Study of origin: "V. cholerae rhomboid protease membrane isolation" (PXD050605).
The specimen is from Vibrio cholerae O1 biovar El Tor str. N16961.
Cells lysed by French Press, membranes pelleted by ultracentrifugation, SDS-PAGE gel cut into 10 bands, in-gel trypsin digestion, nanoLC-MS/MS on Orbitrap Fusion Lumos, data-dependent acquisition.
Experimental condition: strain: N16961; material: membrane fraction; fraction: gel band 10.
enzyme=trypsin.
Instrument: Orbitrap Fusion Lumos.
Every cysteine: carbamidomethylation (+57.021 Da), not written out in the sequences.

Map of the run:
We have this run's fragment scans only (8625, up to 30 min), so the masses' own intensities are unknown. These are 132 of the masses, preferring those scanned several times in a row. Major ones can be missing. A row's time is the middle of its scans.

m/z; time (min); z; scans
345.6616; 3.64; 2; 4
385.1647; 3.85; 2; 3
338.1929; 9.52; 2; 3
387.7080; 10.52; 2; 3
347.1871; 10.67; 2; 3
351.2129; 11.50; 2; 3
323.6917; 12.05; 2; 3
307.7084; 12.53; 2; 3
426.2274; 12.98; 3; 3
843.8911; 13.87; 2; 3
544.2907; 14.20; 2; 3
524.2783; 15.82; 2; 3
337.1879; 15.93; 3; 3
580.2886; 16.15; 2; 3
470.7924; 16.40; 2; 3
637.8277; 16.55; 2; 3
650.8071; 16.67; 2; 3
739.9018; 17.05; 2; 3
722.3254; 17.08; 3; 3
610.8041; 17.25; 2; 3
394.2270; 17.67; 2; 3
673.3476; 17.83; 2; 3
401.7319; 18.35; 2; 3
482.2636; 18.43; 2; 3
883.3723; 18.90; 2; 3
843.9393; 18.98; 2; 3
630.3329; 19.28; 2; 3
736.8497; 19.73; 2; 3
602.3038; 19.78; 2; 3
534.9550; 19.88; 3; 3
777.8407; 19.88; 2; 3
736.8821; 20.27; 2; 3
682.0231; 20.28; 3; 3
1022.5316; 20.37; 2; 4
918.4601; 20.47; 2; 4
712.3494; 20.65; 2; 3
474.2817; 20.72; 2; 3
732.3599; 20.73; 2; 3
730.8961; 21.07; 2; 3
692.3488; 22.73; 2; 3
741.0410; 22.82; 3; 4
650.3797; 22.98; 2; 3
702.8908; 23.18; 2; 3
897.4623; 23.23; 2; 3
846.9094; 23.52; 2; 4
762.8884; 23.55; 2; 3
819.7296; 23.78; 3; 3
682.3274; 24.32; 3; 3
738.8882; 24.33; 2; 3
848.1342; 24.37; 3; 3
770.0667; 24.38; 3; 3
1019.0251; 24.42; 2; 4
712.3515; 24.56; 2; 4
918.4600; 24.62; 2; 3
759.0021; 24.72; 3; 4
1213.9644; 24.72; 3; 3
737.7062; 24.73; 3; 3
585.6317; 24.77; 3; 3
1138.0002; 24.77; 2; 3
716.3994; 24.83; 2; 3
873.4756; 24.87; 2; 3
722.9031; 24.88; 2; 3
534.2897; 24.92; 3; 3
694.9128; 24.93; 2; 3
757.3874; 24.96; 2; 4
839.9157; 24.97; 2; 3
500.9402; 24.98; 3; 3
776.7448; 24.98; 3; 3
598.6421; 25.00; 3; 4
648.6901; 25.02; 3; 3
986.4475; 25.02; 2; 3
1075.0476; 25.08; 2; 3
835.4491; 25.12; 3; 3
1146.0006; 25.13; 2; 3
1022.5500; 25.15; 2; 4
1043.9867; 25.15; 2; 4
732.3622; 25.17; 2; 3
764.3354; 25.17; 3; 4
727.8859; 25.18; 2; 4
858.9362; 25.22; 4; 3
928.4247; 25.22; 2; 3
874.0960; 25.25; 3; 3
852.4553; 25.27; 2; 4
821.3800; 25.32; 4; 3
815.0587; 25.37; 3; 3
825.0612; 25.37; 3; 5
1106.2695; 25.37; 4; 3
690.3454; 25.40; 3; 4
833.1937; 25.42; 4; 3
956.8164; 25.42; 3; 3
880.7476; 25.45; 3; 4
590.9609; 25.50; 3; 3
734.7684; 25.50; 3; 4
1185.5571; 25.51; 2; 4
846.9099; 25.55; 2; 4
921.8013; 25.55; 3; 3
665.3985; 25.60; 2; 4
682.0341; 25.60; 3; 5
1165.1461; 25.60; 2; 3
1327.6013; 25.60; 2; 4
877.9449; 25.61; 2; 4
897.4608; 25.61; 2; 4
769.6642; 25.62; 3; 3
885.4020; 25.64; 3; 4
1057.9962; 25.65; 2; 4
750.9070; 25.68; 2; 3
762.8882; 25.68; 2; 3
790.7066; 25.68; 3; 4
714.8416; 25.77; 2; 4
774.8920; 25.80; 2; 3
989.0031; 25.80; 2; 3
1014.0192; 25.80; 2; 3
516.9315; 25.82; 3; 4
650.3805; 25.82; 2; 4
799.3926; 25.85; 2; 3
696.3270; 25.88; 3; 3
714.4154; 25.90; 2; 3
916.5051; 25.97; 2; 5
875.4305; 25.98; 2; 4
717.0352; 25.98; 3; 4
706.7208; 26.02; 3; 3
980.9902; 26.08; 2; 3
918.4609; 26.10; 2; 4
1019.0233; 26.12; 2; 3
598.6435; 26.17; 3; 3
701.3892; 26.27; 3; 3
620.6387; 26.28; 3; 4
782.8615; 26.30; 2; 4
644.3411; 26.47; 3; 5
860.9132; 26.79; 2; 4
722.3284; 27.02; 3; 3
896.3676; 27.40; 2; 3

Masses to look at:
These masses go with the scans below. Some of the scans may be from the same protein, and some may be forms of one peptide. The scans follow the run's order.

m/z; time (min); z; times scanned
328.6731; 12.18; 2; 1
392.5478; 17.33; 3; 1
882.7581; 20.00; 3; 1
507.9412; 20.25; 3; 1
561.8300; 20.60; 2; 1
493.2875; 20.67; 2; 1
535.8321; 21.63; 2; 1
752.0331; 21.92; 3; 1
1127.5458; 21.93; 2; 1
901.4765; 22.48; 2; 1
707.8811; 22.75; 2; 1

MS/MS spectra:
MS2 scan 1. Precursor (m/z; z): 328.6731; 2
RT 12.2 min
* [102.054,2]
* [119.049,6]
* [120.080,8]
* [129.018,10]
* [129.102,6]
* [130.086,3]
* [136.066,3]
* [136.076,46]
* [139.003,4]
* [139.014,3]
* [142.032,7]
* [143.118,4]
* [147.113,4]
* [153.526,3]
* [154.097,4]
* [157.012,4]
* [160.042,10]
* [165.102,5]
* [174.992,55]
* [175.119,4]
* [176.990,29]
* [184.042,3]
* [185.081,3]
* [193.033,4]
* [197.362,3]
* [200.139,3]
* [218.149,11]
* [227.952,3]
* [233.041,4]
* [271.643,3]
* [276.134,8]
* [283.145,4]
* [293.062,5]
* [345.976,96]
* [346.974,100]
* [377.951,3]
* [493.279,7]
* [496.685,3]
Labelled peaks: no assignments
Best hit: none found

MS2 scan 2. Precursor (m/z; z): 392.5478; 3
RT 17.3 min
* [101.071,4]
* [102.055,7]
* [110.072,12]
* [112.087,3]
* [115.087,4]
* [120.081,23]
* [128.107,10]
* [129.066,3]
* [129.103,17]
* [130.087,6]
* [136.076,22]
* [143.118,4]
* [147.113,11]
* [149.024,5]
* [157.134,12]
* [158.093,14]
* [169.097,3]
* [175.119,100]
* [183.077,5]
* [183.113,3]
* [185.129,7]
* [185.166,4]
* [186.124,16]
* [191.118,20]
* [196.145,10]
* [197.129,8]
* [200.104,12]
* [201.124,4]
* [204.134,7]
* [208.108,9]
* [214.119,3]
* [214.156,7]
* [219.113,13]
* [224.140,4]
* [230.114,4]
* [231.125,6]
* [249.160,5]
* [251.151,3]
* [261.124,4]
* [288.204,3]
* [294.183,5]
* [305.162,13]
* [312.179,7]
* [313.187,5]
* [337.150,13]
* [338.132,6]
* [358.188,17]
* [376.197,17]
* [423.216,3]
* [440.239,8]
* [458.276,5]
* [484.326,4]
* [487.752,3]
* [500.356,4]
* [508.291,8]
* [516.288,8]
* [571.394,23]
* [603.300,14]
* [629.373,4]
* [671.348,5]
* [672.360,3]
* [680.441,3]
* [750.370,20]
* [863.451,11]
Labelled peaks:
* 175.119 = y1 +R
* 312.179 = y2 +H
* 440.239 = y3 +Q
* 603.300 = y4 +Y
* 750.370 = y5 +F
* 863.451 = y6 +I
* 185.129 = b2 +LA
* 313.187 = b3 +Q
* 158.093 = y1-17
* 423.216 = y3-17
* 487.752 = y7-17(2+)
* 157.134 = a2
* 200.104 = AQ internal
* 101.071 = imm Q
* 110.072 = imm H
* 112.087 = imm R-17
* 120.081 = imm F
* 136.076 = imm Y
Best hit: LAQIFYQHR [99%]
From: ADP-heptose--LPS heptosyltransferase II, putative (VC_0223, Q9KVC3)

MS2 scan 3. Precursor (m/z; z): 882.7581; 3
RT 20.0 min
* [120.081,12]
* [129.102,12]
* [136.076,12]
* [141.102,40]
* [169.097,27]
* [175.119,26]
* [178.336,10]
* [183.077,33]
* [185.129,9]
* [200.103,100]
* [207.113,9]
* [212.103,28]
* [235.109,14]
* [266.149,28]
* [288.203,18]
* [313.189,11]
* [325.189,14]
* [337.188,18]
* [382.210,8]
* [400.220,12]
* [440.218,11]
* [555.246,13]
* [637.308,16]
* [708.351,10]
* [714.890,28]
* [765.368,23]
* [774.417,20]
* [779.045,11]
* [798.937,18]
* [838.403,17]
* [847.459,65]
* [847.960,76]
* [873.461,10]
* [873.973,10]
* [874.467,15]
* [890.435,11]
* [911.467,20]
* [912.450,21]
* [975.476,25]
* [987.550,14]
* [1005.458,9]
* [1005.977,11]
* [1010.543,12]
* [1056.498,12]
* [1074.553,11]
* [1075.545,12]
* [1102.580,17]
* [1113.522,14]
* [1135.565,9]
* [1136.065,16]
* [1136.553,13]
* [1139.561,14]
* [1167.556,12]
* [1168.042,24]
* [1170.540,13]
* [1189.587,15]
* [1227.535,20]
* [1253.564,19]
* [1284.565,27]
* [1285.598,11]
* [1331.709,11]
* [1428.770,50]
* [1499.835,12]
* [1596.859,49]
Labelled peaks:
* 175.119 = y1 +R
* 288.203 = y2 +L
* 838.403 = y7
* 975.476 = y8 +H
* 1074.553 = y9 +V
* 890.435 = y15(2+)
* 1005.458 = y17(2+) +DD
* 1167.556 = y20(2+) +PNL
* 200.103 = b2 +AQ
* 313.189 = b3 +L
* 774.417 = y7-64
* 1010.543 = y9-64
* 183.077 = b2-17
* 1170.540 = b11-18
* 1056.498 = b19-18(2+)
* 325.189 = LPN internal
* 440.218 = PNLD internal
* 555.246 = PNLDD internal
* 136.076 = imm Y
Best hit: AQLPNLDDSAYQQQVHSSM(+15.99)TQLR [90%]
From: Bifunctional aspartokinase/homoserine dehydrogenase (VC_2364, Q9KPK3)
Probably co-isolated: APPAPTKDQELLSEIR, charge 2, m/z 882.98; its peaks: b2 169.097, b3 266.149, b4 337.188, y8 987.550, y9 1102.580, y12 1428.770, y14 1596.859

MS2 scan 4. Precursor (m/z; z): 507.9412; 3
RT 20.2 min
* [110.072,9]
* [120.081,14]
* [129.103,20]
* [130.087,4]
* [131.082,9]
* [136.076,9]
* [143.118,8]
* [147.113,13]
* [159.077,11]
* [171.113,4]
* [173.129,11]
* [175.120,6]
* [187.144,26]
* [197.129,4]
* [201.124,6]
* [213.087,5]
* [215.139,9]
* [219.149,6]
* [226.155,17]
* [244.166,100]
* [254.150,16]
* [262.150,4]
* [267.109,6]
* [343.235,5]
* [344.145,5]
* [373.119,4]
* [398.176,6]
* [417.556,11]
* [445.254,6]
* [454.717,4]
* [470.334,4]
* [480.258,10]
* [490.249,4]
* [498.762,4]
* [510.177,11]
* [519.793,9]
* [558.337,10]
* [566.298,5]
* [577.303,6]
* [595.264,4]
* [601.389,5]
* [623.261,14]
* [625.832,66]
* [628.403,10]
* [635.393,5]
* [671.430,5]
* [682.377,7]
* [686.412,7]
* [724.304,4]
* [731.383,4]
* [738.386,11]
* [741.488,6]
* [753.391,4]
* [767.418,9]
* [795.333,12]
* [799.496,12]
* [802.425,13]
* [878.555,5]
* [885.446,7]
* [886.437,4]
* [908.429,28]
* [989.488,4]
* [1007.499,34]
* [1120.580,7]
Labelled peaks:
* 147.113 = y1 +K
* 244.166 = y2 +P
* 343.235 = y3 +V
* 628.403 = y6 +TAL
* 741.488 = y7 +I
* 878.555 = y8 +H
* 519.793 = y9(2+) +C
* 577.303 = y10(2+) +D
* 625.832 = y11(2+) +P
* 417.556 = y11(3+)
* 682.377 = y12(2+) +L
* 159.077 = b2 +AS
* 129.103 = y1-18
* 130.087 = y1-17
* 226.155 = y2-18
* 254.150 = b3-18
* 131.082 = a2
* 373.119 = PDC internal
* 510.177 = PDCH internal
* 623.261 = PDCHI internal
* 110.072 = imm H
Best hit: ASLPDCHITALVPK [99%]
From: ADP-heptose--LPS heptosyltransferase II, putative (VC_0223, Q9KVC3)

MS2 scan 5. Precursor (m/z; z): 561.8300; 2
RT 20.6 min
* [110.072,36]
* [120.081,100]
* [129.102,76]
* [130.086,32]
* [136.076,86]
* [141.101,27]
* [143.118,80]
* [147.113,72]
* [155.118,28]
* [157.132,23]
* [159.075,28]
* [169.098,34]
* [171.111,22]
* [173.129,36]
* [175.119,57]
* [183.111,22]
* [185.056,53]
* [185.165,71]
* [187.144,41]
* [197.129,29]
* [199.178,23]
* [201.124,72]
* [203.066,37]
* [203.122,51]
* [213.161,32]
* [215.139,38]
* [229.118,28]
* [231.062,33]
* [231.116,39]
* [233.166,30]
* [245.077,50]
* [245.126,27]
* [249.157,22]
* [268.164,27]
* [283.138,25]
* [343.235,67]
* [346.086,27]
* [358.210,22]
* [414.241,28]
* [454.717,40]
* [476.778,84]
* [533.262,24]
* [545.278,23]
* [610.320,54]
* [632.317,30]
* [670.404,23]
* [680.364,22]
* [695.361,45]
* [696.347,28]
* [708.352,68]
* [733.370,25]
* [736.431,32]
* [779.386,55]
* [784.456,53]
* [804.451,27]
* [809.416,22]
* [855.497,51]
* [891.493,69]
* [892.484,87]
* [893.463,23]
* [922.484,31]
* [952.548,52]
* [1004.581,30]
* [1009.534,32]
Labelled peaks:
* 147.113 = y1 +K
* 343.235 = y3 +PV
* 670.404 = y6 +LVD
* 784.456 = y7 +N
* 855.497 = y8 +A
* 952.548 = y9 +P
* 476.778 = y9(2+)
* 171.111 = b2 +GL
* 268.164 = b3 +P
* 129.102 = y1-18
* 130.086 = y1-17
* 143.118 = a2
* 283.138 = PAN internal
* 610.320 = PANLVD internal
Best hit: GLPANLVDPVK [99%]
From: Bifunctional aspartokinase/homoserine dehydrogenase (VC_2364, Q9KPK3)

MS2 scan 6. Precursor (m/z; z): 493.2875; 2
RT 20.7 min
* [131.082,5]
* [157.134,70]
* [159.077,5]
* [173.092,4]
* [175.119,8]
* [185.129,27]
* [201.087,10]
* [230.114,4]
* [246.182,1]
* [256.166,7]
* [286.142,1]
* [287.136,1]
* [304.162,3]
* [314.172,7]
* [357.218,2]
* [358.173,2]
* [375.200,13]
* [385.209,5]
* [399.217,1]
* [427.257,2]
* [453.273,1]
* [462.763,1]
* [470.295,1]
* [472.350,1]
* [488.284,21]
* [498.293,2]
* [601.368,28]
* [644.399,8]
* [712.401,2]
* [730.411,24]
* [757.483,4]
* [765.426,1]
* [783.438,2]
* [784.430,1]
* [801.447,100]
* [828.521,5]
Labelled peaks:
* 175.119 = y1 +R
* 304.162 = y2 +E
* 375.200 = y3 +A
* 488.284 = y4 +L
* 601.368 = y5 +L
* 730.411 = y6 +E
* 801.447 = y7 +A
* 185.129 = b2 +AI
* 256.166 = b3 +A
* 385.209 = b4 +E
* 498.293 = b5 +L
* 287.136 = y2-17
* 358.173 = y3-17
* 712.401 = y6-18
* 783.438 = y7-18
* 157.134 = a2
* 470.295 = a5
* 173.092 = AE-28 internal
* 201.087 = AE internal
* 314.172 = IAE internal
* 427.257 = IAEL internal
Best hit: AIAELLAER [99%]
From: 3-oxoacyl-[acyl-carrier-protein] reductase FabG (fabG, Q9KQH7)

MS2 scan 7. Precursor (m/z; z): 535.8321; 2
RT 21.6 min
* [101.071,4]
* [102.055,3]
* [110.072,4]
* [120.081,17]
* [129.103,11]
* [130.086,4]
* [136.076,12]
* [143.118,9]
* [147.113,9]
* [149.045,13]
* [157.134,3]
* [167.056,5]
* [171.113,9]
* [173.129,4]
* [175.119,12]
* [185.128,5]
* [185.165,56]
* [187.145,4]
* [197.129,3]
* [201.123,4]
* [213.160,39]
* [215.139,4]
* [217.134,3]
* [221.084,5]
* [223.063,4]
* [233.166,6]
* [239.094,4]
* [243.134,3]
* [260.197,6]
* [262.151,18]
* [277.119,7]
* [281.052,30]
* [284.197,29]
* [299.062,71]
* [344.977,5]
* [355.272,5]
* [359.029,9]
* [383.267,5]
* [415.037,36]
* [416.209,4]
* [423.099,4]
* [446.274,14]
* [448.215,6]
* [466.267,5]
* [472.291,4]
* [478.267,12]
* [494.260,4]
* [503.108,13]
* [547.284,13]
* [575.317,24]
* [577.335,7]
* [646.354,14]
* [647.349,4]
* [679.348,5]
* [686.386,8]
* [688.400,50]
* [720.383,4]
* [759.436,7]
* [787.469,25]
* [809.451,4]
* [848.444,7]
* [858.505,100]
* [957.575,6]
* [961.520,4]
Labelled peaks:
* 175.119 = y1 +R
* 446.274 = y4 +SAL
* 575.317 = y5 +E
* 688.400 = y6 +I
* 787.469 = y7 +V
* 858.505 = y8 +A
* 957.575 = y9 +V
* 213.160 = b2 +LV
* 284.197 = b3 +A
* 383.267 = b4 +V
* 185.165 = a2
* 355.272 = a4
* 143.118 = VA-28 internal
* 157.134 = AL-28 internal
* 171.113 = VA internal
* 185.128 = AL internal
* 215.139 = IE-28 internal
* 243.134 = IE internal
* 102.055 = imm E
Best hit: LVAVIESALR [99%]
From: Bifunctional aspartokinase/homoserine dehydrogenase (VC_2364, Q9KPK3)

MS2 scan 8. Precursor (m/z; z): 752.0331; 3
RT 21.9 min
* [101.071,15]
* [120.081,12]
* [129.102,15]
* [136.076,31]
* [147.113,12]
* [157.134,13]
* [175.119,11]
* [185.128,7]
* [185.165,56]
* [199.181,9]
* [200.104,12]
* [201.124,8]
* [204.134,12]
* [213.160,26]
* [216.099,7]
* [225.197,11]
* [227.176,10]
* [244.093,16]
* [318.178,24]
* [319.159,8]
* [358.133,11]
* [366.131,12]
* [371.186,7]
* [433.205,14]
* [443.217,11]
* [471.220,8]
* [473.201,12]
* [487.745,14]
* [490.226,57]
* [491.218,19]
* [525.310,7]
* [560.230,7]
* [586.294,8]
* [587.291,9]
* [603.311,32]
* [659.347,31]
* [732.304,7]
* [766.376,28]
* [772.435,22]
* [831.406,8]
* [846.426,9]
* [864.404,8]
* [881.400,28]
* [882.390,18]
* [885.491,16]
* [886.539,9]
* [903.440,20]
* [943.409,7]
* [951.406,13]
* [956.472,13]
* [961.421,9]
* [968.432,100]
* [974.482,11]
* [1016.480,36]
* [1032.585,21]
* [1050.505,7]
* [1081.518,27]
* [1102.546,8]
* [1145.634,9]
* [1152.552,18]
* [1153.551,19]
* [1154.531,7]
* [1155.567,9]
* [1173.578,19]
Labelled peaks:
* 147.113 = y1 +K
* 204.134 = y2 +G
* 318.178 = y3 +N
* 433.205 = y4 +D
* 490.226 = y5 +G
* 603.311 = y6 +L
* 766.376 = y7 +Y
* 881.400 = y8 +D
* 968.432 = y9 +S
* 1081.518 = y10 +I
* 1152.552 = y11 +A
* 213.160 = b2 +VI
* 846.426 = b9
* 903.440 = b10 +G
* 974.482 = b11 +A
* 1102.546 = b12 +Q
* 1173.578 = b13 +A
* 129.102 = y1-18
* 473.201 = y5-17
* 951.406 = y9-17
* 525.310 = b6-18
* 956.472 = b11-18
* 1155.567 = b13-18
* 185.165 = a2
* 157.134 = AI-28 internal
* 185.128 = AI internal
* 200.104 = AQ internal
* 201.124 = IS internal
* 216.099 = SGA internal
* 366.131 = SDY internal
* 101.071 = imm Q
* 136.076 = imm Y
* 1153.551 = y11 13C
Best hit: VIGTATSESGAQAISDYLGDNGK [99%]
From: 3-oxoacyl-[acyl-carrier-protein] reductase FabG (fabG, Q9KQH7)

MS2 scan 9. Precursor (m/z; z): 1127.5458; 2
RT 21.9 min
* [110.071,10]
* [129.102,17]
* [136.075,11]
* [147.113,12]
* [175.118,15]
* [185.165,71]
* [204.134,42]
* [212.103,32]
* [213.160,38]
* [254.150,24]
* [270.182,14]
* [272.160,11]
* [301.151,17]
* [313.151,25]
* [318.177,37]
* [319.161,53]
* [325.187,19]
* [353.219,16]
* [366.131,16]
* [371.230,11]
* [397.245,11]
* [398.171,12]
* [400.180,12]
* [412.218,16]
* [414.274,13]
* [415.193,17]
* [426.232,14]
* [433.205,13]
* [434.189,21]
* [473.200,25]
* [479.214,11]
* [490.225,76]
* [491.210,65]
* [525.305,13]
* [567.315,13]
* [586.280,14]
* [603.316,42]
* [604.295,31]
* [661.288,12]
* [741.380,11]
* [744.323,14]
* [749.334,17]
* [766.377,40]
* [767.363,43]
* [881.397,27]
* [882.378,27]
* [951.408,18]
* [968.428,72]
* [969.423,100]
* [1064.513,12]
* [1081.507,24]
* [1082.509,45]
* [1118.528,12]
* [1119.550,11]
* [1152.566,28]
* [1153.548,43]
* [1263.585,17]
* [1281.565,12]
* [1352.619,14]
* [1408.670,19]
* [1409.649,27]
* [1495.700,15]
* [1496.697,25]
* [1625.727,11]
Same neutral mass as scan 8, at another charge and at about the same time. The peaks in common include scan 8's y4, y5, y6, y7, y8, y9, y10 and y11.
Labelled peaks:
* 147.113 = y1 +K
* 204.134 = y2 +G
* 318.177 = y3 +N
* 433.205 = y4 +D
* 490.225 = y5 +G
* 603.316 = y6 +L
* 766.377 = y7 +Y
* 881.397 = y8 +D
* 968.428 = y9 +S
* 1081.507 = y10 +I
* 1152.566 = y11 +A
* 1408.670 = y14 +GAQ
* 1495.700 = y15 +S
* 213.160 = b2 +VI
* 270.182 = b3 +G
* 371.230 = b4 +T
* 129.102 = y1-18
* 301.151 = y3-17
* 415.193 = y4-18
* 473.200 = y5-17
* 586.280 = y6-17
* 749.334 = y7-17
* 951.408 = y9-17
* 1263.585 = y12-17
* 353.219 = b4-18
* 525.305 = b6-18
* 741.380 = b8-18
* 185.165 = a2
* 1118.528 = parent-18(2+)
* 254.150 = IGT-18 internal
* 272.160 = IGT internal
* 366.131 = SDY internal
* 400.180 = LGDN internal
* 479.214 = ISDY internal
* 136.075 = imm Y
* 1496.697 = y15 13C
Best hit: VIGTATSESGAQAISDYLGDNGK [99%]
From: 3-oxoacyl-[acyl-carrier-protein] reductase FabG (fabG, Q9KQH7)

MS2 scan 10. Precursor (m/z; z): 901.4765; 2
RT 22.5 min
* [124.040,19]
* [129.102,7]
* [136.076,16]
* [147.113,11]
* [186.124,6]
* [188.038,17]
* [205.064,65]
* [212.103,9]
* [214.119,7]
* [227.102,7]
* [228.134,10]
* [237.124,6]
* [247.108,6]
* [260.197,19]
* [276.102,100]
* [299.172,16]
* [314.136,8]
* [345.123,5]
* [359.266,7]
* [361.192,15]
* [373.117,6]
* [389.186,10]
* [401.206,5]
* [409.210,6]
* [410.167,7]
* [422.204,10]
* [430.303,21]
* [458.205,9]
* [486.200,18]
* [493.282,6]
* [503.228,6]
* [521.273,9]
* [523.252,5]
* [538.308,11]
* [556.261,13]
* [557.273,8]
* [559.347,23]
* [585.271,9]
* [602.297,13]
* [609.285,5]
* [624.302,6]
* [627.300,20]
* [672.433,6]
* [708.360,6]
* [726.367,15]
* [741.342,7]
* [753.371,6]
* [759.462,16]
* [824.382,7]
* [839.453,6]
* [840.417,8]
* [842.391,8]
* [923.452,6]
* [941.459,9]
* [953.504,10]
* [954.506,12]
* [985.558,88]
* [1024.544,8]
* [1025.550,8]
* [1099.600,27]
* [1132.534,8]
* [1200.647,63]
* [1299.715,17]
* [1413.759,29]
Labelled peaks:
* 147.113 = y1 +K
* 260.197 = y2 +L
* 359.266 = y3 +V
* 430.303 = y4 +A
* 559.347 = y5 +E
* 672.433 = y6 +I
* 759.462 = y7 +S
* 985.558 = y9 +PE
* 493.282 = y9(2+)
* 1099.600 = y10 +N
* 1200.647 = y11 +T
* 1299.715 = y12 +V
* 1413.759 = y13 +N
* 205.064 = b2 +GM(+15.99)
* 276.102 = b3 +A
* 389.186 = b4 +L
* 503.228 = b5 +N
* 602.297 = b6 +V
* 129.102 = y1-18
* 212.103 = b3-64
* 486.200 = b5-17
* 585.271 = b6-17
* 361.192 = a4
* 186.124 = NV-28 internal
* 214.119 = NV internal
* 227.102 = PE internal
* 228.134 = LN internal
* 299.172 = ALN internal
* 314.136 = PES internal
* 401.206 = SIEA internal
* 556.261 = PESIE internal
* 627.300 = PESIEA internal
Best hit: GM(+15.99)ALNVTNPESIEAVLK [90%]
From: 3-oxoacyl-[acyl-carrier-protein] reductase FabG (fabG, Q9KQH7)

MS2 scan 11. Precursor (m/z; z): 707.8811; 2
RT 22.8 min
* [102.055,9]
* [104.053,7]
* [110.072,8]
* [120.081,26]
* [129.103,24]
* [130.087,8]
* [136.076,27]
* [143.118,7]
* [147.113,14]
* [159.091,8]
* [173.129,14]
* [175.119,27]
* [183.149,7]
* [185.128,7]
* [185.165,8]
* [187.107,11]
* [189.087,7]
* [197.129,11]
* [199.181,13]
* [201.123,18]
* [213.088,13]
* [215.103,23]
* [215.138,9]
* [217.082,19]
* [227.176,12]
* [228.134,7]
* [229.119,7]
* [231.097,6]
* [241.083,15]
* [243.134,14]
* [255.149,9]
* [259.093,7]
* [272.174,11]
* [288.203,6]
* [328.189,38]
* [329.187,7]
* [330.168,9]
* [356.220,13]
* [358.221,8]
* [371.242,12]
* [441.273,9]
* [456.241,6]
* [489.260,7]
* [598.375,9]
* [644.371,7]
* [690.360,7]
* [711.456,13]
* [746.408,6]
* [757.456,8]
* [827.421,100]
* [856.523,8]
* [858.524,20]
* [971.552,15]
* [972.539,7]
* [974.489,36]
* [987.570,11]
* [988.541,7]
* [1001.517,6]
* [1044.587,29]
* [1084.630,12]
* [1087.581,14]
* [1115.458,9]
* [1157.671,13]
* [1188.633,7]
Labelled peaks:
* 827.421 = y7
* 974.489 = y8 +F
* 1087.581 = y9 +L
* 215.103 = b2 +DV
* 328.189 = b3 +I
* 441.273 = b4 +L
* 187.107 = a2
* 456.241 = PAMR internal
* 104.053 = imm M
* 120.081 = imm F
Best hit: DVILFPAMRPQQ [90%]
From: Lysine--tRNA ligase (lysS, Q9KU60)

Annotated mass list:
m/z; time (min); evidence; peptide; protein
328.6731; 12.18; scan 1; unknown; -
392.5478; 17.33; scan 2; LAQIFYQHR; ADP-heptose--LPS heptosyltransferase II, putative (Q9KVC3)
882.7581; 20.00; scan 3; AQLPNLDDSAYQQQVHSSM(+15.99)TQLR; Bifunctional aspartokinase/homoserine dehydrogenase (Q9KPK3)
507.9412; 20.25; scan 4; ASLPDCHITALVPK; ADP-heptose--LPS heptosyltransferase II, putative (Q9KVC3)
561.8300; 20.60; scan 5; GLPANLVDPVK; Bifunctional aspartokinase/homoserine dehydrogenase (Q9KPK3)
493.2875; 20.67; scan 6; AIAELLAER; fabG
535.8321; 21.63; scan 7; LVAVIESALR; Bifunctional aspartokinase/homoserine dehydrogenase (Q9KPK3)
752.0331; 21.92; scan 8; VIGTATSESGAQAISDYLGDNGK; fabG
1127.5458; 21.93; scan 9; VIGTATSESGAQAISDYLGDNGK; fabG
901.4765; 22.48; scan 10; GM(+15.99)ALNVTNPESIEAVLK; fabG
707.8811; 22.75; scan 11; DVILFPAMRPQQ; lysS

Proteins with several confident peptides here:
- Scans 2 and 4: 2 peptides of ADP-heptose--LPS heptosyltransferase II, putative (VC_0223, Q9KVC3). These scans cover residues 27-40 and 111-119 of its 345 residues.
- Scans 3, 5 and 7: 3 peptides of Bifunctional aspartokinase/homoserine dehydrogenase (VC_2364, Q9KPK3). These scans cover residues 53-62, 86-108 and 148-158 of its 825 residues.
- Scans 6, 8, 9 and 10: 3 peptides of 3-oxoacyl-[acyl-carrier-protein] reductase FabG (fabG, Q9KQH7). These scans cover residues 20-28 and 32-71 of its 244 residues.